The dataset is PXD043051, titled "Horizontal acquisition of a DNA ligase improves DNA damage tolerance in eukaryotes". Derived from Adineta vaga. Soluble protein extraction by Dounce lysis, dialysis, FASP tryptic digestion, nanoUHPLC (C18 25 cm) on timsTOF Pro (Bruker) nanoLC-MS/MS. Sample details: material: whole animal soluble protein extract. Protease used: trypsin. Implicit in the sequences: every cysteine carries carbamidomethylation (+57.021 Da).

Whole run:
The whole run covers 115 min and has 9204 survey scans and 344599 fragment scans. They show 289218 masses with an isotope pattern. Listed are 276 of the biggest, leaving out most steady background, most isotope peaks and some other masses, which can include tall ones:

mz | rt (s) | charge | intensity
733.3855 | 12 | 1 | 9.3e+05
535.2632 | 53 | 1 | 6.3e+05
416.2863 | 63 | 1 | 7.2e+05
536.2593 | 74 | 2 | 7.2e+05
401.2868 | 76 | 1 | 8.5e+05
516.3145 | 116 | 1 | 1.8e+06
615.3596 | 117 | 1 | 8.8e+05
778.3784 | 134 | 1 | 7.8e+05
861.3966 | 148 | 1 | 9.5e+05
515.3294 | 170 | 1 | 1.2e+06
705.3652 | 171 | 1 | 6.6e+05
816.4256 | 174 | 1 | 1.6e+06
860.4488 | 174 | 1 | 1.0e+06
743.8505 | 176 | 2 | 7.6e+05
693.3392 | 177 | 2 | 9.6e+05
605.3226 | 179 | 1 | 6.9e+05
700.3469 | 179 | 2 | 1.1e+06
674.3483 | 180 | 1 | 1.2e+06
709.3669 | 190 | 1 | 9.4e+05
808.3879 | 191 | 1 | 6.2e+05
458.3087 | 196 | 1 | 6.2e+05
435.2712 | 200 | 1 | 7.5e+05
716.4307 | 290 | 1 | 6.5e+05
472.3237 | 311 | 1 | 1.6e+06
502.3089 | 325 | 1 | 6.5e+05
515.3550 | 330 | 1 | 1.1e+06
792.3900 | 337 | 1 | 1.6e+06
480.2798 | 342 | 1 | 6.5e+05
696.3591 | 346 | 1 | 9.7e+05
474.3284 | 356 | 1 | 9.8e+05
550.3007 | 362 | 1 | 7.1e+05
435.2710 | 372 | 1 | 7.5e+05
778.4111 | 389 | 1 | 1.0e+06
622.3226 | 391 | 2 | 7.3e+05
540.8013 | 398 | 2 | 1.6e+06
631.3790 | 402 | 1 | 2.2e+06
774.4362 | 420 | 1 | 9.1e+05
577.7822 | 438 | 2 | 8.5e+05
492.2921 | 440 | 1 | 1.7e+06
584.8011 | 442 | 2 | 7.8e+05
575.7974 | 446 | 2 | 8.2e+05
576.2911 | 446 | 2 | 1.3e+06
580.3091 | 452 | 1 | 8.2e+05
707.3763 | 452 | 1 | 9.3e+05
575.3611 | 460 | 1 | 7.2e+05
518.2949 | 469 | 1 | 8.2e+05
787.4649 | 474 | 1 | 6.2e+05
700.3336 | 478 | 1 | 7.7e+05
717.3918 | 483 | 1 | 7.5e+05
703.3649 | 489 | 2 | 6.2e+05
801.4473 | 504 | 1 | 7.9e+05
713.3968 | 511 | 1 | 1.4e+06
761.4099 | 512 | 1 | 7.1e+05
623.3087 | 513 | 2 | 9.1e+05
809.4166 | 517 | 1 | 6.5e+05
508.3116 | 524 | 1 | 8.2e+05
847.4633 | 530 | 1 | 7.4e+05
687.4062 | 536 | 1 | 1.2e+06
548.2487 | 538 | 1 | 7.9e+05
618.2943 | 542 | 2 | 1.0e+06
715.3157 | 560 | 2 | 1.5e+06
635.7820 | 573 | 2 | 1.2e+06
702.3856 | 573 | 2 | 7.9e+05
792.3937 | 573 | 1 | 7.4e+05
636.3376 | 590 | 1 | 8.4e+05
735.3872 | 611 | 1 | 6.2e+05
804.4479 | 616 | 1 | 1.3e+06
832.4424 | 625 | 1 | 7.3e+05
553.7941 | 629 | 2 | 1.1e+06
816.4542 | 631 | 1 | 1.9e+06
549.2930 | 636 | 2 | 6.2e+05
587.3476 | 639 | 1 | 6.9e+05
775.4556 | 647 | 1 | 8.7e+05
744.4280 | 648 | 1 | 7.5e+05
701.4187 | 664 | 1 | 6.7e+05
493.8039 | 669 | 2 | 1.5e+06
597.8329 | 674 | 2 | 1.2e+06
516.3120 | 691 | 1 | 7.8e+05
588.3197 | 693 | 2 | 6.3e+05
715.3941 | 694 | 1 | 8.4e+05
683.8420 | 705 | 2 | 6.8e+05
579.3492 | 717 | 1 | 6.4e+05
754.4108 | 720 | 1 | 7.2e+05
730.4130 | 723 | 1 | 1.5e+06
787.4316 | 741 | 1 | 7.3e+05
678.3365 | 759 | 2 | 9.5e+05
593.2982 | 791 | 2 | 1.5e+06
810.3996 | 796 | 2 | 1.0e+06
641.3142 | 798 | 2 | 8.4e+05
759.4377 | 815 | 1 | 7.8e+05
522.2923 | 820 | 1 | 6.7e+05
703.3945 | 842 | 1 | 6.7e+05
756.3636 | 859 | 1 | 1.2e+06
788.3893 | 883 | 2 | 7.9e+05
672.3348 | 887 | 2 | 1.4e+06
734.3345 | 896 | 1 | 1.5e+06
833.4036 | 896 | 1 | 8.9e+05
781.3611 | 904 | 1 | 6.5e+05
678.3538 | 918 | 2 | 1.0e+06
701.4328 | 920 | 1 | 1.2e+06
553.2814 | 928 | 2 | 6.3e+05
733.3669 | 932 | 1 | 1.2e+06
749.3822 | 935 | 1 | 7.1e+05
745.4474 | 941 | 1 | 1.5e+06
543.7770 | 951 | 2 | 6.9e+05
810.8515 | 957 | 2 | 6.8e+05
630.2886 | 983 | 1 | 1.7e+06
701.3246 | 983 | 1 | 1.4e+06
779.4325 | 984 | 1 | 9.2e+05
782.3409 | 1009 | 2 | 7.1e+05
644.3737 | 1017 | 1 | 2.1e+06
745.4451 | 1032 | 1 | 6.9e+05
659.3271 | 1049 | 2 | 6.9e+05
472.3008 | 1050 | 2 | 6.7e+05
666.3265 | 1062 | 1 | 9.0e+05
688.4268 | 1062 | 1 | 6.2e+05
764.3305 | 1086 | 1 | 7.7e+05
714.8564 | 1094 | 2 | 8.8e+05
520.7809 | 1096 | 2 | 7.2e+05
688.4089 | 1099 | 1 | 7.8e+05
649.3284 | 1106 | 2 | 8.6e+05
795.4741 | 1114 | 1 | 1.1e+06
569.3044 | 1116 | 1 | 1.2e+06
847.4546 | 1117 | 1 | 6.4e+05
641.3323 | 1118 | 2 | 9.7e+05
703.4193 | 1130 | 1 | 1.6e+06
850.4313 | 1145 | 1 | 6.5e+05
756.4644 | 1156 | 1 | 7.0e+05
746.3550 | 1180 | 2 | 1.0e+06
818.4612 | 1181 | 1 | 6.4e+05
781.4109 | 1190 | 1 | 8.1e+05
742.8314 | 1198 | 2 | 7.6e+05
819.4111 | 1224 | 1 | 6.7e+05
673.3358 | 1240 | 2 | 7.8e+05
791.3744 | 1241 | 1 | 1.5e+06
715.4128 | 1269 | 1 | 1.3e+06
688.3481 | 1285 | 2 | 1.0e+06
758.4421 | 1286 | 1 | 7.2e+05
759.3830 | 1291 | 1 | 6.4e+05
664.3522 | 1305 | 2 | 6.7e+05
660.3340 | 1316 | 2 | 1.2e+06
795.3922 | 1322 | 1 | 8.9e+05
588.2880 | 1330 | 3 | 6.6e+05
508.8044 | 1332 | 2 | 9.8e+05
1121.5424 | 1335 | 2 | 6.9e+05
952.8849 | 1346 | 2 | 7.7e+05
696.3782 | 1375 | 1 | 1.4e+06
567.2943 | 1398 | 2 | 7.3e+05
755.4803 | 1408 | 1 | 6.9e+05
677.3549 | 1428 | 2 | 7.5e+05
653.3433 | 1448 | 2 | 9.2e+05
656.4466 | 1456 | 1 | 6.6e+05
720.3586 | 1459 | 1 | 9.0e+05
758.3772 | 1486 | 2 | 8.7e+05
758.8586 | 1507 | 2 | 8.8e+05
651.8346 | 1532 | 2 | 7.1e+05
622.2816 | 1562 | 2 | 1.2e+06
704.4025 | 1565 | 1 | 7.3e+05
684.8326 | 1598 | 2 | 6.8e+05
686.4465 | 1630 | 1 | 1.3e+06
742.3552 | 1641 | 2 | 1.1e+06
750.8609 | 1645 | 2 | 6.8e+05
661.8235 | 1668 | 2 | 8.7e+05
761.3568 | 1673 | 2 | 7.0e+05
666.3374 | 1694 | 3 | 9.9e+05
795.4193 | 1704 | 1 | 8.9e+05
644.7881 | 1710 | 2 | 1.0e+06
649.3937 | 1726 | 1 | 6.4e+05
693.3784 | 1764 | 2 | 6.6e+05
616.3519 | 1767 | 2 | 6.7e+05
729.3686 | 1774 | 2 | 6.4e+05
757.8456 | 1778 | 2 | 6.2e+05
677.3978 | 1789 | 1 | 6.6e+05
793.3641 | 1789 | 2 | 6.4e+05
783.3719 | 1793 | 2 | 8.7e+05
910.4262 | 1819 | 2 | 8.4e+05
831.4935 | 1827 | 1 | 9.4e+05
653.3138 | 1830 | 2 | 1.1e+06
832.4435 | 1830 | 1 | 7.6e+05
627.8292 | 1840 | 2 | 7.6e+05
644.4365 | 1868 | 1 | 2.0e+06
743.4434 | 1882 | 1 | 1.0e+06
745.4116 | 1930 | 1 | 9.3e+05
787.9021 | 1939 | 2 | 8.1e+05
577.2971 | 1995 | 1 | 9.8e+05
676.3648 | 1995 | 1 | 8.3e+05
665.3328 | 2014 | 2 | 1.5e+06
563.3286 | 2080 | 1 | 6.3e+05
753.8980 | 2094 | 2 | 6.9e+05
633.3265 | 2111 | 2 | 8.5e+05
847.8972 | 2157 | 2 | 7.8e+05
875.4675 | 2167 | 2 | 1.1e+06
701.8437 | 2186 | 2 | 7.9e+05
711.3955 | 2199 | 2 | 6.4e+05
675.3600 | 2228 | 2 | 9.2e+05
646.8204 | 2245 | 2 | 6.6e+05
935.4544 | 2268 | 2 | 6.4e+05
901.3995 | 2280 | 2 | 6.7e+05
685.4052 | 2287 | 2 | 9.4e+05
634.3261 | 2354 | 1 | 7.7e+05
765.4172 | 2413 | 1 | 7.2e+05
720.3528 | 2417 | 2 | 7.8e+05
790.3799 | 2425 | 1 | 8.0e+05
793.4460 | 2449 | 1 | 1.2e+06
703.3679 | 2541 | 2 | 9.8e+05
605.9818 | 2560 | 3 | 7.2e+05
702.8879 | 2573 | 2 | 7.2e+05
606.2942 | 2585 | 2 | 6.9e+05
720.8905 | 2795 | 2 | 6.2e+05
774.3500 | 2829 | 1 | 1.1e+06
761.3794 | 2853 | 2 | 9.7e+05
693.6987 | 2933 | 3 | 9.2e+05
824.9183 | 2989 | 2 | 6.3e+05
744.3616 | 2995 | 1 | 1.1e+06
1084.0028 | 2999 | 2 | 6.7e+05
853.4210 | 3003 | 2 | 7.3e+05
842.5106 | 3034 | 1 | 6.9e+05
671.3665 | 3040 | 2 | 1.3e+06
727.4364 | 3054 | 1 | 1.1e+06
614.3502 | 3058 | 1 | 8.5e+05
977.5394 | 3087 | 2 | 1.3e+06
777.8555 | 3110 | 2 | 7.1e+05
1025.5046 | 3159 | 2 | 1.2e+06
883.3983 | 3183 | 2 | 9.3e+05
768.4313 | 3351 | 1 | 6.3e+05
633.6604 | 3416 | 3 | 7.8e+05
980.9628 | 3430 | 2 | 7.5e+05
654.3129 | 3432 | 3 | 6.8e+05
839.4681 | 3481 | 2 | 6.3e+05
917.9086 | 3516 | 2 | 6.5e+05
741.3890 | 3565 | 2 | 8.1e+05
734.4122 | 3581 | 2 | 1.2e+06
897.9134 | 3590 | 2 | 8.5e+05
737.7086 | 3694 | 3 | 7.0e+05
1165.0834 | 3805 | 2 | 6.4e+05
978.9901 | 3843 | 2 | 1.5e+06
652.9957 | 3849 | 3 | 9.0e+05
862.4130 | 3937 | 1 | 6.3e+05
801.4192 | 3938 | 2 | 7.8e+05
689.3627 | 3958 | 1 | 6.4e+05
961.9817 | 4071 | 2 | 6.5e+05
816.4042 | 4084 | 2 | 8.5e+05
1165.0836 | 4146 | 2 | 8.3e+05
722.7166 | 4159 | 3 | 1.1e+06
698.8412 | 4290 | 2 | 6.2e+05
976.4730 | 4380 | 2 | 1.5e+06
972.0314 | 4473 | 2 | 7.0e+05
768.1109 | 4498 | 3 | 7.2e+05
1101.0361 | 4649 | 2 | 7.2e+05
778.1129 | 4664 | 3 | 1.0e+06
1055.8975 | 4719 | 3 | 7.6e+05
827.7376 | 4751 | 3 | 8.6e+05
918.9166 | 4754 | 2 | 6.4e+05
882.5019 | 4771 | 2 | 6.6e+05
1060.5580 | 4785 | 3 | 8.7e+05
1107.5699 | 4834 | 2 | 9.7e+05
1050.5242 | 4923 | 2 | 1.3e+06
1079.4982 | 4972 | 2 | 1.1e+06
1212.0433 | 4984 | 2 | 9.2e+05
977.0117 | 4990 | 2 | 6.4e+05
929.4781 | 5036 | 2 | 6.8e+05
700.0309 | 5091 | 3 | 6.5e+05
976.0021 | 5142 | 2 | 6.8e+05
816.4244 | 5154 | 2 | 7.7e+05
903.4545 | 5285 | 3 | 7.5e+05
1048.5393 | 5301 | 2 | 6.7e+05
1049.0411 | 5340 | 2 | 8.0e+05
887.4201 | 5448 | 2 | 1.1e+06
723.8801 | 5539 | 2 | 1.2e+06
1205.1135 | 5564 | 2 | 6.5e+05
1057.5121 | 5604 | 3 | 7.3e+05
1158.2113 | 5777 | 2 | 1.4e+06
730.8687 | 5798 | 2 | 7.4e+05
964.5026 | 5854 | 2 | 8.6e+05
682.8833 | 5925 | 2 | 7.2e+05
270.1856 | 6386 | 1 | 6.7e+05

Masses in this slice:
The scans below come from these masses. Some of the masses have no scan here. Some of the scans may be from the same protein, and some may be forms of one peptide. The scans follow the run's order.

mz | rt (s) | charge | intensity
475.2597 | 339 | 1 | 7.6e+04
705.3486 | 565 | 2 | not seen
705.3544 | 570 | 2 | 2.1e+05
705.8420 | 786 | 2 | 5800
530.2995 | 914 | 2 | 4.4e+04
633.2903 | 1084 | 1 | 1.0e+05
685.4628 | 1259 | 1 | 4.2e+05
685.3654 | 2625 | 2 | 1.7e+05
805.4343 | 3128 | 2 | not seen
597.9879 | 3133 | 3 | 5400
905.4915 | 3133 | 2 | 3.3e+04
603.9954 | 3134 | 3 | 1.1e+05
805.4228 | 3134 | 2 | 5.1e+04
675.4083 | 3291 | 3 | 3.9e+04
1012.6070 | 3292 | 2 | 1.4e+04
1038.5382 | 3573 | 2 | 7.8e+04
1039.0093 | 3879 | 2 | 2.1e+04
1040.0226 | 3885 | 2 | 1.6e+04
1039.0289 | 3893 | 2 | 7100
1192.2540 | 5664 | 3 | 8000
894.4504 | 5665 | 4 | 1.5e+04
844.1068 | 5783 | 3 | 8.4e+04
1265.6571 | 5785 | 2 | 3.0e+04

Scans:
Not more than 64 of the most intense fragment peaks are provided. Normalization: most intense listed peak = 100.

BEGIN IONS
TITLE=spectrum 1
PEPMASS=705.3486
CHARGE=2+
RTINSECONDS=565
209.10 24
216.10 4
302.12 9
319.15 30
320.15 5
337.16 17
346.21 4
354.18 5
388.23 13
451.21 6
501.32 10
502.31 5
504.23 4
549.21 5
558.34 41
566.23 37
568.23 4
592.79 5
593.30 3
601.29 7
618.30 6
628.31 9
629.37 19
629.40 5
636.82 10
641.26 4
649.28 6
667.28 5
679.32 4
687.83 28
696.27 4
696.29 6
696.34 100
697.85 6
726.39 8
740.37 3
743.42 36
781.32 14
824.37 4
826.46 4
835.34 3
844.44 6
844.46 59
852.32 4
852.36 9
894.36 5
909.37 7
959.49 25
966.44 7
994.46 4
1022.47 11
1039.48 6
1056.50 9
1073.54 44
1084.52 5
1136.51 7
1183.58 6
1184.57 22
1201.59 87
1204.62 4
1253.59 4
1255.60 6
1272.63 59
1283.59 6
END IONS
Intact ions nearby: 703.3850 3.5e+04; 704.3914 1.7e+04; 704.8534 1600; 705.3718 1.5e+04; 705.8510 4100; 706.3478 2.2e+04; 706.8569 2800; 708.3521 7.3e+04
Peak assignments: {"y3 +NVR": 388.23, "y4 +I": 501.32, "y5 +G": 558.34, "y6 +A": 629.37, "y7 +N": 743.42, "y8 +T": 844.46, "y9 +D": 959.49, "y10 +N": 1073.54, "y11 +Q": 1201.59, "y11^2": 601.29, "y12 +A": 1272.63, "y12^2": 636.82, "b2 +HA": 209.10, "b3 +Q": 337.16, "b4 +N": 451.21, "b5 +D": 566.23, "b6 +T": 667.28, "b7 +N": 781.32, "b8 +A": 852.36, "b9 +G": 909.37, "b10 +I": 1022.47, "b11 +N": 1136.51, "b12^2 +V": 618.30, "y7-NH3": 726.39, "y8-H2O": 826.46, "y10-NH3": 1056.50, "y11-H2O": 1183.58, "y11-NH3": 1184.57, "y11-NH3^2": 592.79, "y12-NH3": 1255.60, "y12-NH3^2": 628.31, "b3-H2O": 319.15, "b5-NH3": 549.21, "b6-H2O": 649.28, "b8-NH3": 835.34, "a8": 824.37, "parent-H2O^2": 696.34, "TN internal": 216.10}
Putative peptide: HAQNDTNAGINVR - firm, 99%

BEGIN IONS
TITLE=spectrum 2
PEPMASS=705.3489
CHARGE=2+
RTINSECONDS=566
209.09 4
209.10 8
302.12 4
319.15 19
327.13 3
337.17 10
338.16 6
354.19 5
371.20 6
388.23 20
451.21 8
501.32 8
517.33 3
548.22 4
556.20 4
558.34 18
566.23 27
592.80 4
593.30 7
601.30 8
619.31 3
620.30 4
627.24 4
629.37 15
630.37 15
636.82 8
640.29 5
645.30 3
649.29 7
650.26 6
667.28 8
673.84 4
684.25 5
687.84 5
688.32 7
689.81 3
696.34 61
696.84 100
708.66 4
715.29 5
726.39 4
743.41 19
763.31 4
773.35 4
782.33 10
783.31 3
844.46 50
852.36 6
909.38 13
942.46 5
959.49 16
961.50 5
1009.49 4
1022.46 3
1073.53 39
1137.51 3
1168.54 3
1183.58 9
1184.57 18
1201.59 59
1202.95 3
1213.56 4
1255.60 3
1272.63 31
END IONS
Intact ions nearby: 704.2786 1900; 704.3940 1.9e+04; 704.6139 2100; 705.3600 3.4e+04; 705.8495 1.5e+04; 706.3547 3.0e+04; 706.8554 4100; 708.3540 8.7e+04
Same precursor as scan 1 and at about the same time. Shared peaks include that scan's y7, y8, y9, y10, y11, y11^2, y12 and y12^2.
Peak assignments: {"y3 +NVR": 388.23, "y4 +I": 501.32, "y5 +G": 558.34, "y6 +A": 629.37, "y7 +N": 743.41, "y8 +T": 844.46, "y9 +D": 959.49, "y10 +N": 1073.53, "y11 +Q": 1201.59, "y11^2": 601.30, "y12 +A": 1272.63, "y12^2": 636.82, "b2 +HA": 209.10, "b3 +Q": 337.17, "b4 +N": 451.21, "b5 +D": 566.23, "b6 +T": 667.28, "b8 +NA": 852.36, "b9 +G": 909.38, "b10 +I": 1022.46, "y3-NH3": 371.20, "y7-NH3": 726.39, "y9-NH3": 942.46, "y11-H2O": 1183.58, "y11-NH3": 1184.57, "y12-NH3": 1255.60, "b3-H2O": 319.15, "b5-H2O": 548.22, "b6-NH3": 650.26, "b7-H2O": 763.31, "parent-H2O^2": 696.34, "parent-NH3^2": 696.84}
Putative peptide: HAQNDTNAGINVR - firm, 99%

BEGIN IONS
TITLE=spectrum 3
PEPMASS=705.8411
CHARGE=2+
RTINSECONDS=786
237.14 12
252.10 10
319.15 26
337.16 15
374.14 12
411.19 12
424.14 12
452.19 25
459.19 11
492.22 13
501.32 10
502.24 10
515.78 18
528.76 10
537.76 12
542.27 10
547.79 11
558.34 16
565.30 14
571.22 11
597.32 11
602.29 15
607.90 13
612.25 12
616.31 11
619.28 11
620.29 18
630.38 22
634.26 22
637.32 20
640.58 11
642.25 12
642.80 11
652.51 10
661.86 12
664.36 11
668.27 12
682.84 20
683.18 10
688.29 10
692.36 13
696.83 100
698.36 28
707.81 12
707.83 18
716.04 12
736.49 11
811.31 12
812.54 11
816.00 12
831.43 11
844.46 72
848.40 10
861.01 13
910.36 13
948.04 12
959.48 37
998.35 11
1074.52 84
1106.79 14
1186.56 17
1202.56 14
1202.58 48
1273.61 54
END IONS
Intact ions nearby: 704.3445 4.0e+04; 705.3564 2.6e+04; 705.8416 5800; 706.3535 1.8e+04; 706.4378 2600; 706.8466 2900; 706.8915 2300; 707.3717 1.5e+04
Relative to scan 2, the neutral mass is about 0.98 Da heavier. Shared peaks include that scan's b3, y4, y5, y8 and y9. Moved by the same mass: scan 2's b4 to 452.19, b6 to 668.27, b9 to 910.36, y10 to 1074.52, y11 to 1202.58.
Peak assignments: {"y4": 501.32, "y5 +G": 558.34, "y8 +TNA": 844.46, "y9 +D": 959.48, "y10 +N[Deamidated]": 1074.52, "y10^2": 537.76, "y11 +Q": 1202.58, "y12 +A": 1273.61, "y12^2": 637.32, "b3 +HAQ": 337.16, "b4 +N[Deamidated]": 452.19, "b6 +DT": 668.27, "b9 +NAG": 910.36, "y10-H2O^2": 528.76, "b3-H2O": 319.15, "parent-H2O^2": 696.83}
Putative peptide: HAQN[Deamidated]DTNAGINVR - firm, 99%

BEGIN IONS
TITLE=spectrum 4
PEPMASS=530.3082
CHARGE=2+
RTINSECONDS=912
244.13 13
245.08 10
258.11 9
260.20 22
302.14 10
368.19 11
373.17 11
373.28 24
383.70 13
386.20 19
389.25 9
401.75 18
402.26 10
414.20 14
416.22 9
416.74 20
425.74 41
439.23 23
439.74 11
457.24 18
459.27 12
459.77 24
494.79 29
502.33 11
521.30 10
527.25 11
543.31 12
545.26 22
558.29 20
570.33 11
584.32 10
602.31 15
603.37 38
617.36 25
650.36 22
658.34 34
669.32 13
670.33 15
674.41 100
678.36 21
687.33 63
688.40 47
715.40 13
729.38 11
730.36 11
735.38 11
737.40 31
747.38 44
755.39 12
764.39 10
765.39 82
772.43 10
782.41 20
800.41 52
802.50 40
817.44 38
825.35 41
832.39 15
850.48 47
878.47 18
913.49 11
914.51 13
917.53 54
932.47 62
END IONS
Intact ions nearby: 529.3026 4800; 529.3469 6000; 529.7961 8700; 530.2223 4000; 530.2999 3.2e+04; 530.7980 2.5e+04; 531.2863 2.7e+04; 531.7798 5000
Peak assignments: {"y2 +LK": 260.20, "y3 +I": 373.28, "y4 +E": 502.33, "y5 +T": 603.37, "y6 +A": 674.41, "y7 +K": 802.50, "y7^2": 401.75, "y8 +D": 917.53, "y8^2": 459.27, "y9^2 +A": 494.79, "b3 +AAD": 258.11, "b4 +K": 386.20, "b5 +A": 457.24, "b6 +T": 558.29, "b7 +E": 687.33, "b8 +I": 800.41, "b9 +L": 913.49, "b4-H2O": 368.19, "b5-H2O": 439.23, "b7-H2O": 669.32, "b8-H2O": 782.41, "parent-H2O^2": 521.30, "DK internal": 244.13, "ATE internal": 302.14, "DKAT internal": 416.22}
Putative peptide: AADKATEILK - firm, 99%

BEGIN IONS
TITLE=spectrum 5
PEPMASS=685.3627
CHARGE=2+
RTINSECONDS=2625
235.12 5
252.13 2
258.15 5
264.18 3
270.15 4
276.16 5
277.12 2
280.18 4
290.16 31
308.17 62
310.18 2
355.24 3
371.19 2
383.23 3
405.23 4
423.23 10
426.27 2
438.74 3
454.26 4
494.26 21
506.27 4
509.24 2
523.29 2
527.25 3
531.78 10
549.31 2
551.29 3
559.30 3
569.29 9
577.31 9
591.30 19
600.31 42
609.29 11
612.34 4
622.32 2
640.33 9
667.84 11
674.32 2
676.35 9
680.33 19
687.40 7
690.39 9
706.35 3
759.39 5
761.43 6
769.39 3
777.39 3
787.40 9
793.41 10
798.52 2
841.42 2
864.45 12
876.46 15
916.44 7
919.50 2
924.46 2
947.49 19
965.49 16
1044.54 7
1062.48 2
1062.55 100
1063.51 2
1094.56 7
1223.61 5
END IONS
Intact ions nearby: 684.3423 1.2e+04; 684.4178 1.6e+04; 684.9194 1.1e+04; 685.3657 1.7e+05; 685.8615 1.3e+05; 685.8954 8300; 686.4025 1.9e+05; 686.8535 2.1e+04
Peak assignments: {"y2 +EK": 276.16, "y3 +F": 423.23, "y4 +A": 494.26, "y5 +D": 609.29, "y6 +A": 680.33, "y7 +I": 793.41, "y8 +A": 864.45, "y9 +T": 965.49, "y10 +P": 1062.55, "y10^2": 531.78, "y11^2 +H": 600.31, "b3 +GLH": 308.17, "b4 +P": 405.23, "b5 +T": 506.27, "b6 +A": 577.31, "b7 +I": 690.39, "b8 +A": 761.43, "b9 +D": 876.46, "b9^2": 438.74, "b10 +A": 947.49, "b11 +F": 1094.56, "b12 +E": 1223.61, "y2-H2O": 258.15, "y10-H2O": 1044.54, "y11-H2O^2": 591.30, "b3-H2O": 290.16, "b6-H2O": 559.30, "a3": 280.18, "a6": 549.31, "a10": 919.50, "parent-H2O^2": 676.35, "PTA-H2O internal": 252.13, "PTA internal": 270.15, "FE internal": 277.12, "AIAD internal": 371.19, "PTAI internal": 383.23, "PTAIA internal": 454.26, "PTAIAD internal": 569.29}
Putative peptide: GLHPTAIADAFEK - firm, 99%

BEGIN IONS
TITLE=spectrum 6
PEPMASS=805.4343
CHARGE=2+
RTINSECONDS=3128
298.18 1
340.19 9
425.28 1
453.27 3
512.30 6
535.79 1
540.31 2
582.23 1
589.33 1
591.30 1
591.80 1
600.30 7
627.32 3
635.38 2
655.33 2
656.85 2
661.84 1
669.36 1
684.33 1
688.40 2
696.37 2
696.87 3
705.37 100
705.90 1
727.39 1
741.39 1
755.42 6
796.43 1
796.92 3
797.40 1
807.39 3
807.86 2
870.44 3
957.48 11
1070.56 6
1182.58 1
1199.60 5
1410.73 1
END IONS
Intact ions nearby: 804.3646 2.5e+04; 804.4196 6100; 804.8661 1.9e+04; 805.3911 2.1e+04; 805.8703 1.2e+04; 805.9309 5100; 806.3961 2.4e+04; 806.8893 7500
Peak assignments: {"y4": 512.30, "y5 +D": 627.32, "y6 +K": 755.42, "y7 +D": 870.44, "y8 +S": 957.48, "y9 +L": 1070.56, "y9^2": 535.79, "y10 +E": 1199.60, "y10^2": 600.30, "y11^2 +I": 656.85, "y12^2 +P": 705.37, "b3 +SIP": 298.18, "b5 +IE": 540.31, "y10-NH3": 1182.58, "y10-H2O^2": 591.30, "y12-H2O^2": 696.37, "y12-NH3^2": 696.87, "b6-H2O": 635.38, "parent-H2O^2": 796.43, "parent-NH3^2": 796.92, "PIE internal": 340.19, "IPIE internal": 453.27, "PIELSD internal": 655.33, "y10-H2O^2 13C": 591.80}
Putative peptide: SIPIELSDKDSLHR - firm, 99%

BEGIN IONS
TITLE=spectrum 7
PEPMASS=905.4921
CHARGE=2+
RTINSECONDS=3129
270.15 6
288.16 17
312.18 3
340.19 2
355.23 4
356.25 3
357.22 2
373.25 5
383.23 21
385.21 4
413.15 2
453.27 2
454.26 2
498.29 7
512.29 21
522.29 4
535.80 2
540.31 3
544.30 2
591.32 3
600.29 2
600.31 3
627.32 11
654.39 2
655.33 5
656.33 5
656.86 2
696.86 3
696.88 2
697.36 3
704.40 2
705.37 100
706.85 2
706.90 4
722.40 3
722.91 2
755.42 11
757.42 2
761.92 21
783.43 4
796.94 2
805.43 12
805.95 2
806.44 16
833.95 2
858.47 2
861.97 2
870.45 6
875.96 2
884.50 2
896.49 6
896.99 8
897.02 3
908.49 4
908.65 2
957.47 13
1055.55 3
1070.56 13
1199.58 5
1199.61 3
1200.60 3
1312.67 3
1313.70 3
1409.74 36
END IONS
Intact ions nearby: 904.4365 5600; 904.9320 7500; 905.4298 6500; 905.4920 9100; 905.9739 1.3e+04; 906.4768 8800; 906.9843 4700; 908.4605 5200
Relative to scan 6, the neutral mass is about 200.12 Da heavier. The peaks in common include that scan's y6, y7, y8, y9, y10, y10^2, y11^2 and y12^2. Moved by the same mass: scan 6's b3 to 498.29 (b5 here).
Peak assignments: {"y2 +HR": 312.18, "y4 +SL": 512.29, "y5 +D": 627.32, "y6 +K": 755.42, "y7 +D": 870.45, "y8 +S": 957.47, "y9 +L": 1070.56, "y10 +E": 1199.61, "y10^2": 600.31, "y11^2 +I": 656.86, "y12 +P": 1409.74, "y12^2": 705.37, "y13^2 +I": 761.92, "y14^2 +S": 805.43, "y15^2 +I": 861.97, "b3 +SIS": 288.16, "b5 +IP": 498.29, "b10": 1055.55, "y12-NH3^2": 696.86, "b3-H2O": 270.15, "b4-H2O": 383.23, "b7-H2O": 722.40, "parent-H2O^2": 896.49, "parent-NH3^2": 896.99, "PIE internal": 340.19, "IPIE internal": 453.27, "PIELSD internal": 655.33}
Putative peptide: SISIPIELSDKDSLHR - firm, 99%

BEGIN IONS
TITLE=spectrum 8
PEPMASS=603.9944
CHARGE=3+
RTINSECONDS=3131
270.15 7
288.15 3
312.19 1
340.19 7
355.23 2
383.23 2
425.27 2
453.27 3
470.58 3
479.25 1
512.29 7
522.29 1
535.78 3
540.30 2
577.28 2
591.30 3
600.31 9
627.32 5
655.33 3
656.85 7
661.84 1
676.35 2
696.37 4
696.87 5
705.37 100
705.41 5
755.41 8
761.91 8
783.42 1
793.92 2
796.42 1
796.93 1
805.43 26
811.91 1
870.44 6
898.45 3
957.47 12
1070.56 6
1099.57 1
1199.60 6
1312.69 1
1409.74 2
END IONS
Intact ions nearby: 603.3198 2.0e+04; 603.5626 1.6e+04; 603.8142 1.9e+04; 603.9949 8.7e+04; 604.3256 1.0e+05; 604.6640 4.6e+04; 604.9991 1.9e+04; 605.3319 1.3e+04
Same neutral mass as scan 7, at another charge and at about the same time. Recurring here: that scan's y9, y10, y10^2, y11^2, y12, y12^2, y13^2 and y14^2.
Peak assignments: {"y3 +LHR": 425.27, "y4 +S": 512.29, "y5 +D": 627.32, "y6 +K": 755.41, "y7 +D": 870.44, "y8 +S": 957.47, "y8^2": 479.25, "y9 +L": 1070.56, "y9^2": 535.78, "y10 +E": 1199.60, "y10^2": 600.31, "y11 +I": 1312.69, "y11^2": 656.85, "y12 +P": 1409.74, "y12^2": 705.37, "y13^2 +I": 761.91, "y14^2 +S": 805.43, "b3 +SIS": 288.15, "y10-H2O^2": 591.30, "y12-H2O^2": 696.37, "y12-NH3^2": 696.87, "y14-H2O^2": 796.42, "y14-NH3^2": 796.93, "b3-H2O": 270.15, "b4-H2O": 383.23, "PIE internal": 340.19, "IPIE internal": 453.27, "PIELS internal": 540.30, "PIELSD internal": 655.33}
Putative peptide: SISIPIELSDKDSLHR - firm, 99%

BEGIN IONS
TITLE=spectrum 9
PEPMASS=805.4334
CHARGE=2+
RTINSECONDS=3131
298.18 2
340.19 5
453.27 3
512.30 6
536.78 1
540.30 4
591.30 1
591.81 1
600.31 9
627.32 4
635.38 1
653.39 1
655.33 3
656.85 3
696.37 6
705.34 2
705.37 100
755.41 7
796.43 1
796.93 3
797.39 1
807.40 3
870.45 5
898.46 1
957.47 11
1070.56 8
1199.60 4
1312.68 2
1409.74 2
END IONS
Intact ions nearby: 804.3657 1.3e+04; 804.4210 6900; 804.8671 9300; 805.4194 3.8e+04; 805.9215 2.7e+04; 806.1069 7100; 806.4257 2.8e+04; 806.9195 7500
The same precursor as scan 6 and at about the same time. Shared peaks include that scan's y6, y7, y8, y9, y10, y10^2, y11^2 and y12^2.
Peak assignments: {"y4": 512.30, "y5 +D": 627.32, "y6 +K": 755.41, "y7 +D": 870.45, "y8 +S": 957.47, "y9 +L": 1070.56, "y10 +E": 1199.60, "y10^2": 600.31, "y11 +I": 1312.68, "y11^2": 656.85, "y12 +P": 1409.74, "y12^2": 705.37, "b3 +SIP": 298.18, "b5 +IE": 540.30, "b6 +L": 653.39, "y10-H2O^2": 591.30, "y12-H2O^2": 696.37, "b6-H2O": 635.38, "parent-H2O^2": 796.43, "parent-NH3^2": 796.93, "PIE internal": 340.19, "IPIE internal": 453.27, "PIELSD internal": 655.33}
Putative peptide: SIPIELSDKDSLHR - firm, 99%

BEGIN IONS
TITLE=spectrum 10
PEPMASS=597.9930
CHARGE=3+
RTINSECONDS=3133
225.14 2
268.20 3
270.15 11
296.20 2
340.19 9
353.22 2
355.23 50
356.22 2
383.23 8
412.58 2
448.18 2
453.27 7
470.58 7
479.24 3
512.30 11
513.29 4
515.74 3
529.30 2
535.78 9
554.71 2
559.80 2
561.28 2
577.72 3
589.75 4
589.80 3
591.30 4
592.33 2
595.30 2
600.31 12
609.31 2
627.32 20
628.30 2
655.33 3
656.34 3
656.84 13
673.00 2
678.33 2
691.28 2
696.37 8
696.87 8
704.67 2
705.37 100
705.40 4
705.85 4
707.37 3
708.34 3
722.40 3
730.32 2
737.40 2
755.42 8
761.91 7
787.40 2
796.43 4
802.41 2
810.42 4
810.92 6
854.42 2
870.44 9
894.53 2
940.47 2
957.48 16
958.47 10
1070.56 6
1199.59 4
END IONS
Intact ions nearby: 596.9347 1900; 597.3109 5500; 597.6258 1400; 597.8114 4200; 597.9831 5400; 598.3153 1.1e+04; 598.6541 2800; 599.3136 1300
Relative to scan 8, the neutral mass is about 18.00 Da lighter. Recurring here: that scan's y8^2, y9, y9^2, y10, y10^2, y11^2, y12^2 and y13^2. Shifted by that mass, divided by the ion's charge: scan 8's b3 to 270.15, y14^2 to 796.43.
Peak assignments: {"y4": 512.30, "y5 +D": 627.32, "y6 +K": 755.42, "y7 +D": 870.44, "y8 +S": 957.48, "y8^2": 479.24, "y9 +L": 1070.56, "y9^2": 535.78, "y10 +E": 1199.59, "y10^2": 600.31, "y11^2 +I": 656.84, "y12^2 +P": 705.37, "y13^2 +I": 761.91, "y14^2 +S[Dehydrated]": 796.43, "b3 +SIS[Dehydrated]": 270.15, "b4 +I": 383.23, "b7 +PIE": 722.40, "y5-H2O": 609.31, "y6-H2O": 737.40, "y8-NH3": 940.47, "y10-H2O^2": 591.30, "y12-H2O^2": 696.37, "y12-NH3^2": 696.87, "a4": 355.23, "parent-NH3^3": 592.33, "IS[Dehydrated]I internal": 296.20, "IPIE internal": 453.27, "PIELSD internal": 655.33}
Putative peptide: SIS[Dehydrated]IPIELSDKDSLHR - fair, 75%; or S[Dehydrated]ISIPIELSDKDSLHR - speculative, 10%
Positional isomers that this scan does not fully resolve.

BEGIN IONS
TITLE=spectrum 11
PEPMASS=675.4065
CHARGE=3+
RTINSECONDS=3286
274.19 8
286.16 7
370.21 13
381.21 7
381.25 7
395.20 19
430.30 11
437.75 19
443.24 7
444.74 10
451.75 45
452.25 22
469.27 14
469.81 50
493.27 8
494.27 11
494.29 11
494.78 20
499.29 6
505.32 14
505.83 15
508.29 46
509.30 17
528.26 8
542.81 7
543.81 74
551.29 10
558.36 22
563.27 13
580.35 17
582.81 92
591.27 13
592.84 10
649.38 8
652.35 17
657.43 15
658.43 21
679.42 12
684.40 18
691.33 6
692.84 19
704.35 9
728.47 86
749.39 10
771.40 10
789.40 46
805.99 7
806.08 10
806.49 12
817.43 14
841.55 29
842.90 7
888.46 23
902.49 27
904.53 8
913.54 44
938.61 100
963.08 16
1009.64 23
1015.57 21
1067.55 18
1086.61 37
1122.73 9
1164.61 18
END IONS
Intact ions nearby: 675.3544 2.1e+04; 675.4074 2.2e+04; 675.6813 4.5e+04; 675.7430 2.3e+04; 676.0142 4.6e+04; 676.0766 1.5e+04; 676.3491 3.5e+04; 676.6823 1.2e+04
Peak assignments: {"y4": 430.30, "y5 +Q": 558.36, "y6 +V": 657.43, "y7 +A": 728.47, "y8 +I": 841.55, "y9 +P": 938.61, "y9^2": 469.81, "y10 +A": 1009.64, "y10^2": 505.32, "y11 +L": 1122.73, "y15^2": 805.99, "y16^3 +Q": 580.35, "y17^2 +S": 913.54, "y18^2 +V": 963.08, "b5": 551.29, "b6 +T": 652.35, "b7 +H": 789.40, "b7^2": 395.20, "b8 +L": 902.49, "b8^2": 451.75, "b9 +L": 1015.57, "b9^2": 508.29, "b10 +A": 1086.61, "b10^2": 543.81, "b13^2 +PIA": 684.40, "y17-H2O^2": 904.53, "b7-H2O": 771.40, "b9-H2O^2": 499.29, "PIAV internal": 381.25, "y10^2 13C": 505.83, "y15^2 13C": 806.49}
Putative peptide: VVSQHTHLLAPIAVQAVLK - firm, 99%

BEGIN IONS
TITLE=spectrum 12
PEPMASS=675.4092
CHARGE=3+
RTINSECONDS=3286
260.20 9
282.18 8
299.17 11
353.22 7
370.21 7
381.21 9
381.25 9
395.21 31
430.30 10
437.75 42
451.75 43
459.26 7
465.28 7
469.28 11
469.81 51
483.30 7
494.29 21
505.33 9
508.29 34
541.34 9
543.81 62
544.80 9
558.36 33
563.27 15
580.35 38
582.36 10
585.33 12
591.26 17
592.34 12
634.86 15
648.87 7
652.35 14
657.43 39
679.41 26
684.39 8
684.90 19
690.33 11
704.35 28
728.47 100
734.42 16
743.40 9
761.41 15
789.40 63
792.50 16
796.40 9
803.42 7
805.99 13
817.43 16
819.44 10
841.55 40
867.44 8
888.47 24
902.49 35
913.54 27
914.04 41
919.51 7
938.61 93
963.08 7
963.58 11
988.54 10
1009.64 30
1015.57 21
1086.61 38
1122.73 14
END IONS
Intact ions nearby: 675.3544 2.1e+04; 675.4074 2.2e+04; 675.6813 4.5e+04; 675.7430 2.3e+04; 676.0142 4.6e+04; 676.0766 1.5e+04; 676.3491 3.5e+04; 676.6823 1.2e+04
Same precursor as scan 11 and at about the same time. The peaks in common include scan 11's y9^2, y10, y10^2, y11, y15^2, y16^3, y17^2 and y18^2.
Peak assignments: {"y2 +LK": 260.20, "y4 +AV": 430.30, "y5 +Q": 558.36, "y6 +V": 657.43, "y7 +A": 728.47, "y8 +I": 841.55, "y9 +P": 938.61, "y9^2": 469.81, "y10 +A": 1009.64, "y10^2": 505.33, "y11 +L": 1122.73, "y15^2": 805.99, "y16^3 +Q": 580.35, "y17^2 +S": 913.54, "y18^2 +V": 963.08, "b6": 652.35, "b7 +H": 789.40, "b7^2": 395.21, "b8 +L": 902.49, "b8^2": 451.75, "b9 +L": 1015.57, "b9^2": 508.29, "b10 +A": 1086.61, "b10^2": 543.81, "b11^2 +P": 592.34, "b12^2 +I": 648.87, "b13^2 +A": 684.39, "y5-NH3": 541.34, "a7": 761.41, "LAP internal": 282.18, "AVQ internal": 299.17, "APIA internal": 353.22, "AVQA internal": 370.21, "PIAV internal": 381.25, "THLL internal": 465.28, "y17^2 13C": 914.04, "y18^2 13C": 963.58}
Putative peptide: VVSQHTHLLAPIAVQAVLK - firm, 99%

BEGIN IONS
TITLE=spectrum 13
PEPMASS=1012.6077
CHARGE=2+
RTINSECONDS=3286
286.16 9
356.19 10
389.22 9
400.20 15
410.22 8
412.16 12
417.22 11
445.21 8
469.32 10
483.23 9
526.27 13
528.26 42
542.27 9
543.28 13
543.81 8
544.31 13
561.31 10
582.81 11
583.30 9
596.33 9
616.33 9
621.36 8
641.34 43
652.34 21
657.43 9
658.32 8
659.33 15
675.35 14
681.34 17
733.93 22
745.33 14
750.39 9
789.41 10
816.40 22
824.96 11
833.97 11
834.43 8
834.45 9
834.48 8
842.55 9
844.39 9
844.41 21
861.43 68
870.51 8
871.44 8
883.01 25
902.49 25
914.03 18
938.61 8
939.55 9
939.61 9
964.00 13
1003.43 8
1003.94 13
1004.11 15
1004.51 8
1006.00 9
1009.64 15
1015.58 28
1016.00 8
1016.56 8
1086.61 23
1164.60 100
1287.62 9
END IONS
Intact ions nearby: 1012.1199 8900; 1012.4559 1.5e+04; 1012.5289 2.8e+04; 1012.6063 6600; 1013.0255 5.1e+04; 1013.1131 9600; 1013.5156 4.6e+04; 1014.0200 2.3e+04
The same neutral mass as scan 11, at another charge and at about the same time. The peaks in common include that scan's b7, b8, b9, b10, b10^2, y6, y9 and y10.
Peak assignments: {"y6": 657.43, "y9 +PIA": 938.61, "y10 +A": 1009.64, "b6": 652.34, "b7 +H": 789.41, "b8 +L": 902.49, "b9 +L": 1015.58, "b10 +A": 1086.61, "b10^2": 543.81, "b14^2": 733.93, "b17^2 +QAV": 883.01, "b18^2 +L": 939.55, "b16-NH3^2": 824.96, "parent-NH3^2": 1004.11, "y9 13C": 939.61}
Putative peptide: VVSQHTHLLAPIAVQAVLK - firm, 99%

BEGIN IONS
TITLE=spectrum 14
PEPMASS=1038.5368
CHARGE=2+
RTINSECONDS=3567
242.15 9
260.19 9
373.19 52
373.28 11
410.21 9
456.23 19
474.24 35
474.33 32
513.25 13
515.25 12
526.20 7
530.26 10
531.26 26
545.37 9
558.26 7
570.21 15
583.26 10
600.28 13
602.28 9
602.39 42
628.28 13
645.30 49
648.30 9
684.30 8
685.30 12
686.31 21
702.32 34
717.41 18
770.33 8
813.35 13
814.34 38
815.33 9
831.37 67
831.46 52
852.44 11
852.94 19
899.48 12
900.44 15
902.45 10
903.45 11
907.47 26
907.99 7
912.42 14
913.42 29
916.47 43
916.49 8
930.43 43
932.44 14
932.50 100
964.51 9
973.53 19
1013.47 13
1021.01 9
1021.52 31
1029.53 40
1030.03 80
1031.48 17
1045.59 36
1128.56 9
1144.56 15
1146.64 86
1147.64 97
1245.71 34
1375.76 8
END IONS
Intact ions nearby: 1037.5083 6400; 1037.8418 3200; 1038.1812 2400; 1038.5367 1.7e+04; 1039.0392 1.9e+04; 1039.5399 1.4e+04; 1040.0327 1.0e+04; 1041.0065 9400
Peak assignments: {"y2 +LK": 260.19, "y3 +I": 373.28, "y4 +T": 474.33, "y5 +A": 545.37, "y6 +G": 602.39, "y7 +D": 717.41, "y8 +N": 831.46, "y9 +T": 932.50, "y10 +I": 1045.59, "y11 +T": 1146.64, "y12 +V": 1245.71, "y17^2": 852.44, "y18^2 +Q": 916.47, "b3 +MIQ": 373.19, "b4 +T": 474.24, "b5 +G": 531.26, "b6 +N": 645.30, "b7 +G": 702.32, "b8 +E": 831.37, "b9 +V": 930.43, "b10 +T": 1031.48, "b11 +I": 1144.56, "y18-H2O^2": 907.47, "y19-NH3^2": 964.51, "b4-H2O": 456.23, "b5-H2O": 513.25, "b6-NH3": 628.28, "b7-H2O": 684.30, "b7-NH3": 685.30, "b8-H2O": 813.35, "b8-NH3": 814.34, "b9-H2O": 912.42, "b9-NH3": 913.42, "b10-H2O": 1013.47, "a9": 902.45, "parent-H2O^2": 1029.53, "parent-NH3^2": 1030.03, "IQ internal": 242.15, "y17^2 13C": 852.94, "a9 13C": 903.45, "y11 13C": 1147.64}
Putative peptide: MIQTGNGEVTITNDGATILK - firm, 99%

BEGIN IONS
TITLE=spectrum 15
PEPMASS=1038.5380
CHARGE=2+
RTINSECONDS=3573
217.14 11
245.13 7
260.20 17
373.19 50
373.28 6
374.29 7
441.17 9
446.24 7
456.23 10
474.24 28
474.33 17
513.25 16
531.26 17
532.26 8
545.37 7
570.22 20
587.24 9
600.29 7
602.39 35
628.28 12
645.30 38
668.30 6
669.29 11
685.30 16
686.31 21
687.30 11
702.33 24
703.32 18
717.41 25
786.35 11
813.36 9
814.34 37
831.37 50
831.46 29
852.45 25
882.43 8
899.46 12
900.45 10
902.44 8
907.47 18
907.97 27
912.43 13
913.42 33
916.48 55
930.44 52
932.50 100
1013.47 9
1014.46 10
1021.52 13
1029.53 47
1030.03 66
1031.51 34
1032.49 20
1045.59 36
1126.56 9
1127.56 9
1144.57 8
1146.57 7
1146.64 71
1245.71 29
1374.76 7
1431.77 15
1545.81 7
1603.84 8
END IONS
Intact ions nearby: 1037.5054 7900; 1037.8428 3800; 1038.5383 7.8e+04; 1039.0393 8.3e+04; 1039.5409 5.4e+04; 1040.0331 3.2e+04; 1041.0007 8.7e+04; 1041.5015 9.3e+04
The same precursor as scan 14 and at about the same time. Shared peaks include that scan's y7, y8, y9, y10, y11, y12, y17^2 and y18^2.
Peak assignments: {"y2 +LK": 260.20, "y3 +I": 373.28, "y4 +T": 474.33, "y5 +A": 545.37, "y6 +G": 602.39, "y7 +D": 717.41, "y8 +N": 831.46, "y9 +T": 932.50, "y10 +I": 1045.59, "y11 +T": 1146.64, "y12 +V": 1245.71, "y13 +E": 1374.76, "y14 +G": 1431.77, "y15 +N": 1545.81, "y17^2 +TG": 852.45, "y18^2 +Q": 916.48, "b2 +MI": 245.13, "b3 +Q": 373.19, "b4 +T": 474.24, "b5 +G": 531.26, "b6 +N": 645.30, "b7 +G": 702.33, "b8 +E": 831.37, "b9 +V": 930.44, "b11 +TI": 1144.57, "y18-H2O^2": 907.47, "y18-NH3^2": 907.97, "b4-H2O": 456.23, "b5-H2O": 513.25, "b6-NH3": 628.28, "b7-NH3": 685.30, "b8-H2O": 813.36, "b8-NH3": 814.34, "b9-H2O": 912.43, "b9-NH3": 913.42, "b10-H2O": 1013.47, "b10-NH3": 1014.46, "b11-H2O": 1126.56, "a2": 217.14, "a4": 446.24, "a9": 902.44, "parent-H2O^2": 1029.53, "parent-NH3^2": 1030.03, "b11-H2O 13C": 1127.56}
Putative peptide: MIQTGNGEVTITNDGATILK - firm, 99%

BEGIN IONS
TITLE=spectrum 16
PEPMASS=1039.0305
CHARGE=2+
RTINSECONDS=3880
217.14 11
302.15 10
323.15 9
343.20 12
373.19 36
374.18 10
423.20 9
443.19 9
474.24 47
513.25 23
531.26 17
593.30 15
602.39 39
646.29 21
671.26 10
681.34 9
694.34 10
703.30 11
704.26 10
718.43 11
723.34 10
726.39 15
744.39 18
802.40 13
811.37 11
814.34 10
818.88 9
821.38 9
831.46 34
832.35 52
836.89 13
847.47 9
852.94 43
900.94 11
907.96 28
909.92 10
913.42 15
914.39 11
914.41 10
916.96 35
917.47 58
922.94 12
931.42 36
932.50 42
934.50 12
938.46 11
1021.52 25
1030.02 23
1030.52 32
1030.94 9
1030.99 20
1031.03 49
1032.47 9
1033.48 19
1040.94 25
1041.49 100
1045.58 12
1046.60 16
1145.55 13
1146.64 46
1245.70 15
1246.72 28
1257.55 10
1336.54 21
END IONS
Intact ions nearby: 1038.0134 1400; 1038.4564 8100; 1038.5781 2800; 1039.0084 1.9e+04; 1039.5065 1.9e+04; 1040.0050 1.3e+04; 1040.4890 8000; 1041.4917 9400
Compared with scan 15, the neutral mass is about 0.99 Da heavier. Recurring here: that scan's b4, b5, y6, y8, y9, y10, y11 and y12. Moved by the same mass: scan 15's b6 to 646.29, b7 to 703.30, b8 to 832.35, b9 to 931.42, b11 to 1145.55.
Peak assignments: {"y6": 602.39, "y8 +ND": 831.46, "y9 +T": 932.50, "y10 +I": 1045.58, "y11 +T": 1146.64, "y12 +V": 1245.70, "y16^2": 802.40, "y17^2 +T": 852.94, "y18^2 +Q": 916.96, "b3 +MIQ": 373.19, "b4 +T": 474.24, "b5 +G": 531.26, "b6 +N[Deamidated]": 646.29, "b7 +G": 703.30, "b8 +E": 832.35, "b9 +V": 931.42, "b10 +T": 1032.47, "b11 +I": 1145.55, "y18-H2O^2": 907.96, "b5-H2O": 513.25, "b8-H2O": 814.34, "b9-H2O": 913.42, "b9-NH3": 914.39, "a2": 217.14, "parent-H2O^2": 1030.02, "parent-NH3^2": 1030.52, "IQT internal": 343.20, "y18^2 13C": 917.47, "parent-NH3^2 13C": 1031.03, "y10 13C": 1046.60}
Putative peptide: MIQTGN[Deamidated]GEVTITNDGATILK - firm, 99%

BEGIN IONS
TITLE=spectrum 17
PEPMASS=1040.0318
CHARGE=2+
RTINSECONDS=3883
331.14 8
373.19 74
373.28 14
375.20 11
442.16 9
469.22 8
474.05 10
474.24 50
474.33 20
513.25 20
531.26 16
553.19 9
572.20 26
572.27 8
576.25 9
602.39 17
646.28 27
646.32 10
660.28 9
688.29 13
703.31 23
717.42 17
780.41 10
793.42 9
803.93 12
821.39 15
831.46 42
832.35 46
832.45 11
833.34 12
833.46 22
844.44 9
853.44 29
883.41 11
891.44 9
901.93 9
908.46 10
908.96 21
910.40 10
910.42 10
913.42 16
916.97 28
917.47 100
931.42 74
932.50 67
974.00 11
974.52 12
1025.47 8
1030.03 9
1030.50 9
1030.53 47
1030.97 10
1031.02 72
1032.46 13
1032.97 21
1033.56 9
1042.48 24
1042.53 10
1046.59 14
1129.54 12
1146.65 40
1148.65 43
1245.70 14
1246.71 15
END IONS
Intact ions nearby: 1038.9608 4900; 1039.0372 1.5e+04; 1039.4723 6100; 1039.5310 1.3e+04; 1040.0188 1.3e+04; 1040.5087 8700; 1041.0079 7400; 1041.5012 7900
Peak assignments: {"y3 +ILK": 373.28, "y4 +T": 474.33, "y6 +GA": 602.39, "y7 +D": 717.42, "y8 +N": 831.46, "y9 +T": 932.50, "y11 +TI": 1146.65, "y12 +V": 1245.70, "b8": 833.34, "y16-NH3^2": 793.42, "parent-H2O^2": 1030.53, "parent-NH3^2": 1031.02}
Putative peptide: M[Oxidation]IQSGNGEVTITNDGATILK selected as M+1 - good, 90%

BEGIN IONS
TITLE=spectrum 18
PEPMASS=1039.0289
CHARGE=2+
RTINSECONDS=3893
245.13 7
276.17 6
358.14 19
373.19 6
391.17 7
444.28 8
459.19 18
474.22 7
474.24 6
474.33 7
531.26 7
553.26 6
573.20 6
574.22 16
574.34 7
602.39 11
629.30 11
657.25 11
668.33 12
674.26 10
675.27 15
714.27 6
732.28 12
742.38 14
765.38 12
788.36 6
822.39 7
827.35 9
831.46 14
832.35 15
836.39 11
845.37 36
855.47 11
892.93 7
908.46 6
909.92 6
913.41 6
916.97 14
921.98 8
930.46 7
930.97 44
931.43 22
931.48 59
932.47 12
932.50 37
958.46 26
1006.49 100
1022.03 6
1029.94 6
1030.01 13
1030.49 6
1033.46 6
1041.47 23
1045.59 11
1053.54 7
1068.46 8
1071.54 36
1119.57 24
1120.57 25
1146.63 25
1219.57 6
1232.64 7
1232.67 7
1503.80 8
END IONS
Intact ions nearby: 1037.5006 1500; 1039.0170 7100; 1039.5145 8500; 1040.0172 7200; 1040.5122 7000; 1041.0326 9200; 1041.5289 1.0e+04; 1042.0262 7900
The same precursor as scan 16 and at about the same time. The peaks in common include scan 16's b8, b9, y6, y8, y9, y10, y11 and y18^2.
Peak assignments: {"y4": 474.33, "y6 +GA": 602.39, "y8 +ND": 831.46, "y9 +T": 932.50, "y10 +I": 1045.59, "y11 +T": 1146.63, "y18^2": 916.97, "b2 +MI": 245.13, "b3 +Q": 373.19, "b4 +T": 474.24, "b5 +G": 531.26, "b8 +N[Deamidated]GE": 832.35, "b9 +V": 931.43, "y15-NH3^2": 765.38, "y18-NH3^2": 908.46, "b9-H2O": 913.41, "parent-H2O^2": 1030.01}
Putative peptide: MIQTGN[Deamidated]GEVTITNDGATILK - good, 95%

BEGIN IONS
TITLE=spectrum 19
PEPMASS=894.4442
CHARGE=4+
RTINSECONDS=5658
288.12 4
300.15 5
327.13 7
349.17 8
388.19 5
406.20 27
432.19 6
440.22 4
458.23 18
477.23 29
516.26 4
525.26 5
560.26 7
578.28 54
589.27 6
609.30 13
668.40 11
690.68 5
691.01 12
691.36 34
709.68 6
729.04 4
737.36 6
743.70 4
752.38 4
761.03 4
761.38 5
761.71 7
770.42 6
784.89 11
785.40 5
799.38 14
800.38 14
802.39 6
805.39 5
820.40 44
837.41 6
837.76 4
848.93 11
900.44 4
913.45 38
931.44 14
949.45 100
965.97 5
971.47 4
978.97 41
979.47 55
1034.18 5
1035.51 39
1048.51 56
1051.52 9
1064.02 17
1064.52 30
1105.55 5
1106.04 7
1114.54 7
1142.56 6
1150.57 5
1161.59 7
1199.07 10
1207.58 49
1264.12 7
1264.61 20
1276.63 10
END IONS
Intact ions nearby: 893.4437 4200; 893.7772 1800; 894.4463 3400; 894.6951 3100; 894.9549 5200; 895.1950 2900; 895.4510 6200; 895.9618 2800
Peak assignments: no ion series assigned
Putative peptide: unidentified

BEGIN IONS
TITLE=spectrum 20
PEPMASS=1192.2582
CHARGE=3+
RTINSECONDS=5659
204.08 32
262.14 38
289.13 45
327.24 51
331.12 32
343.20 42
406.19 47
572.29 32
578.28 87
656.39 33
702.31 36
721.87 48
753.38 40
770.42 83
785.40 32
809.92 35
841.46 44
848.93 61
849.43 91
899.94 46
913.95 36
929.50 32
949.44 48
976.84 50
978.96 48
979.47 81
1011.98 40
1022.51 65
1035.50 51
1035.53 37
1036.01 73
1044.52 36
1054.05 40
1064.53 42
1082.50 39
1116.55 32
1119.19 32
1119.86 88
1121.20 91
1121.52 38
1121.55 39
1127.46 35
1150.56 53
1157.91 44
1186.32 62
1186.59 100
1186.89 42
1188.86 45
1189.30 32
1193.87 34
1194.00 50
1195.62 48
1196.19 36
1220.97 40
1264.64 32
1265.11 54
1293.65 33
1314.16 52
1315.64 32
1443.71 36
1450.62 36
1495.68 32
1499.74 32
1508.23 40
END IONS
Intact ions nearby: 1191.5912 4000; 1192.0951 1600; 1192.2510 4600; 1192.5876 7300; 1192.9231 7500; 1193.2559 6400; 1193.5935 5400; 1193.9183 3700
Peak assignments: no ion series assigned
Putative peptide: none found

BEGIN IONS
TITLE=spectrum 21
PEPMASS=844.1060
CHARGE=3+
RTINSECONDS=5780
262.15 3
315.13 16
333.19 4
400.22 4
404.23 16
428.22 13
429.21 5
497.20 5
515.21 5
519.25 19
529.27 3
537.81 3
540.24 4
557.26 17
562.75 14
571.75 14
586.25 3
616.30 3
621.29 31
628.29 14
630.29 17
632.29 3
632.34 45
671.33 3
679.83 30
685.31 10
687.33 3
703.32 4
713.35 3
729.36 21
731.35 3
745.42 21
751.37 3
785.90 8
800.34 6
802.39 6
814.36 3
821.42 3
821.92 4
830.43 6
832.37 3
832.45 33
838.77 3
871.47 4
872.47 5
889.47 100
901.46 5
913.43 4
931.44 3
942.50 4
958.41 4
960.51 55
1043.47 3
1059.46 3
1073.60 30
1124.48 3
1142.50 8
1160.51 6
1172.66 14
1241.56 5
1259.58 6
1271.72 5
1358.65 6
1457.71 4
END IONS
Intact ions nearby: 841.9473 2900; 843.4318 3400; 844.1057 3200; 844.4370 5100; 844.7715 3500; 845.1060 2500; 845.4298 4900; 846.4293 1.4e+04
Peak assignments: {"y2 +SR": 262.15, "y3 +A": 333.19, "y4 +A": 404.23, "y5 +D": 519.25, "y6 +L": 632.34, "y7 +L": 745.42, "y8 +S": 832.45, "y9 +G": 889.47, "y10 +A": 960.51, "y11 +L": 1073.60, "y12 +V": 1172.66, "y13 +V": 1271.72, "b3 +AQD": 315.13, "b4 +I": 428.22, "b5 +E": 557.26, "b6 +A": 628.29, "b7 +G": 685.31, "b8 +D": 800.34, "b10 +GT": 958.41, "b11 +T": 1059.46, "b12 +T": 1160.51, "b13 +V": 1259.58, "b14 +V": 1358.65, "b15 +V": 1457.71, "y9-H2O": 871.47, "y10-H2O": 942.50, "b12-H2O": 1142.50, "b13-H2O": 1241.56, "a4": 400.22}
Putative peptide: AQDIEAGDGTTTVVVLAGSLLDAASR - tentative, 50%; or AQDIEAGDGTTTVVVIAGSLLDAASR - tentative, 50%
The I/L forms fit the peaks equally well.

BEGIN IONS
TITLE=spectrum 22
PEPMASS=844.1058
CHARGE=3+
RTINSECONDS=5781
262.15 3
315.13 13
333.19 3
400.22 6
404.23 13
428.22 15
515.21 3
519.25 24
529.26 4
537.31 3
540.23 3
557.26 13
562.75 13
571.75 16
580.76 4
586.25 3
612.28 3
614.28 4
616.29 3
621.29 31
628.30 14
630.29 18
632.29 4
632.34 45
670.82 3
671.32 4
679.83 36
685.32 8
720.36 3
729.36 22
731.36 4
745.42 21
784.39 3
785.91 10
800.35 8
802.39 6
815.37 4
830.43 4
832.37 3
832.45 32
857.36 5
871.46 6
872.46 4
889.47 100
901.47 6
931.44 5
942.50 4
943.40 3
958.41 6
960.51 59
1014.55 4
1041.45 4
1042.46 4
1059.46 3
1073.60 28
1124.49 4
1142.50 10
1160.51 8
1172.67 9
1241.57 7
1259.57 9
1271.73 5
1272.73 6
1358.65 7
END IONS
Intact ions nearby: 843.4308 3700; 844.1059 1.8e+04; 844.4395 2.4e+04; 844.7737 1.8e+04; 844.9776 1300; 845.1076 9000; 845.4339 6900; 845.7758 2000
Peak assignments: {"y2 +SR": 262.15, "y3 +A": 333.19, "y4 +A": 404.23, "y5 +D": 519.25, "y6 +L": 632.34, "y7 +L": 745.42, "y8 +S": 832.45, "y9 +G": 889.47, "y10 +A": 960.51, "y11 +L": 1073.60, "y11^2": 537.31, "y12 +V": 1172.67, "y13 +V": 1271.73, "b3 +AQD": 315.13, "b4 +I": 428.22, "b5 +E": 557.26, "b6 +A": 628.30, "b7 +G": 685.32, "b8 +D": 800.35, "b9 +G": 857.36, "b10 +T": 958.41, "b11 +T": 1059.46, "b12 +T": 1160.51, "b13 +V": 1259.57, "b14 +V": 1358.65, "y9-H2O": 871.46, "y9-NH3": 872.46, "y10-H2O": 942.50, "b5-NH3": 540.23, "b11-H2O": 1041.45, "b12-H2O": 1142.50, "b13-H2O": 1241.57, "a4": 400.22, "a5": 529.26, "y13 13C": 1272.73}
Putative peptide: AQDIEAGDGTTTVVVLAGSLLDAASR - tentative, 50%; or AQDIEAGDGTTTVVVIAGSLLDAASR - tentative, 50%
The I/L forms fit the peaks equally well.

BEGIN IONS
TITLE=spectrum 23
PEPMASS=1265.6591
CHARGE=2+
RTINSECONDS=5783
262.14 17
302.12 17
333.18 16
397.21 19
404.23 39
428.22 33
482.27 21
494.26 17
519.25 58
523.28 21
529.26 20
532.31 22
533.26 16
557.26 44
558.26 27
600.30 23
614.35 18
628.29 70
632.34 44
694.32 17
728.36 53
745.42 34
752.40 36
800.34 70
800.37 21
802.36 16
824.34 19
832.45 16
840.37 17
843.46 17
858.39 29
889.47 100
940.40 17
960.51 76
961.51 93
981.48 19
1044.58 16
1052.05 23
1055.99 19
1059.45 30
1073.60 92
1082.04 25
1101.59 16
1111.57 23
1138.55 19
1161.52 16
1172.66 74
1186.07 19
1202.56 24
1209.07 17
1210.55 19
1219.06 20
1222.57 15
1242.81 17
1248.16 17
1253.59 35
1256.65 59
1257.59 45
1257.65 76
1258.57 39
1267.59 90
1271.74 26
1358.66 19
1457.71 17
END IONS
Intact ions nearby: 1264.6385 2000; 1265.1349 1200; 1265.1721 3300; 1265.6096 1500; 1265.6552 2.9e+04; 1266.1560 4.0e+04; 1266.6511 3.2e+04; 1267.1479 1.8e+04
Peak assignments: {"y4": 404.23, "y5 +D": 519.25, "y6 +L": 632.34, "y7 +L": 745.42, "y8 +S": 832.45, "y9 +G": 889.47, "y10 +A": 960.51, "y11 +L": 1073.60, "y12 +V": 1172.66, "y13 +V": 1271.74, "y22^2": 1052.05, "b4": 428.22, "b5 +E": 557.26, "b6 +A": 628.29, "b8 +GD": 800.34, "b11 +GTT": 1059.45, "b14 +TVV": 1358.66, "b15 +V": 1457.71, "b10-H2O": 940.40, "a5": 529.26, "a6": 600.30, "parent-H2O^2": 1256.65}
Putative peptide: AQDIEAGDGTTTVVVLAGSLLDAASR - tentative, 50%; or AQDIEAGDGTTTVVVIAGSLLDAASR - tentative, 50%
The I/L forms fit the peaks equally well.

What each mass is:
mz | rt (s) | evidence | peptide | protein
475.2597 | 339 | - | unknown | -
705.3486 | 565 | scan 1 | HAQNDTNAGINVR | a variant or close relative of T-complex protein 1 subunit delta (A0A818SQX9)
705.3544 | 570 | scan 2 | HAQNDTNAGINVR | a variant or close relative of T-complex protein 1 subunit delta (A0A818SQX9)
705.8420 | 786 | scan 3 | HAQN[Deamidated]DTNAGINVR | a variant or close relative of T-complex protein 1 subunit delta (A0A818SQX9)
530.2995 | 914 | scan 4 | AADKATEILK | T-complex protein 1 subunit delta (A0A818SQX9)
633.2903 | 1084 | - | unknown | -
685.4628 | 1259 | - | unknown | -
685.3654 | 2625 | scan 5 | GLHPTAIADAFEK | a variant or close relative of T-complex protein 1 subunit delta (A0A818SQX9)
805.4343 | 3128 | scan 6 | SIPIELSDKDSLHR | T-complex protein 1 subunit delta (A0A818SQX9)
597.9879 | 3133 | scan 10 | SIS[Dehydrated]IPIELSDKDSLHR (site uncertain) | T-complex protein 1 subunit delta (A0A818SQX9)
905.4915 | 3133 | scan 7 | SISIPIELSDKDSLHR | T-complex protein 1 subunit delta (A0A818SQX9)
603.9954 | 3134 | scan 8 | SISIPIELSDKDSLHR | T-complex protein 1 subunit delta (A0A818SQX9)
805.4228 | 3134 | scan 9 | SIPIELSDKDSLHR | T-complex protein 1 subunit delta (A0A818SQX9)
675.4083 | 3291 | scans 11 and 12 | VVSQHTHLLAPIAVQAVLK | a variant or close relative of T-complex protein 1 subunit delta (A0A818SQX9)
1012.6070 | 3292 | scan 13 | VVSQHTHLLAPIAVQAVLK | a variant or close relative of T-complex protein 1 subunit delta (A0A818SQX9)
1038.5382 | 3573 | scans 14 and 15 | MIQTGNGEVTITNDGATILK | a variant or close relative of T-complex protein 1 subunit delta (A0A818SQX9)
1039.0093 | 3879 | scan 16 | MIQTGN[Deamidated]GEVTITNDGATILK | a variant or close relative of T-complex protein 1 subunit delta (A0A818SQX9)
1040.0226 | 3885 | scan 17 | M[Oxidation]IQSGNGEVTITNDGATILK selected as M+1 | T-complex protein 1 subunit delta (A0A818SQX9)
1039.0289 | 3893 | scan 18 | MIQTGN[Deamidated]GEVTITNDGATILK | a variant or close relative of T-complex protein 1 subunit delta (A0A818SQX9)
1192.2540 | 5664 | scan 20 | unknown | -
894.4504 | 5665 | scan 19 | unknown | -
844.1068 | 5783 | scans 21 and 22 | AQDIEAGDGTTTVVVLAGSLLDAASR (I or L uncertain) | T-complex protein 1 subunit delta (A0A818SQX9)
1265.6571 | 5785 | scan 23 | AQDIEAGDGTTTVVVLAGSLLDAASR (I or L uncertain) | T-complex protein 1 subunit delta (A0A818SQX9)

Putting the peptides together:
- Scans 1, 2, 3, 4, 5, 6, 7, 8, 9, 10, 11, 12, 13, 14, 15, 16, 17, 18, 21, 22 and 23: 9 peptides of T-complex protein 1 subunit delta (OKA104_LOCUS10612, A0A818SQX9, Adineta steineri) or of its close relatives.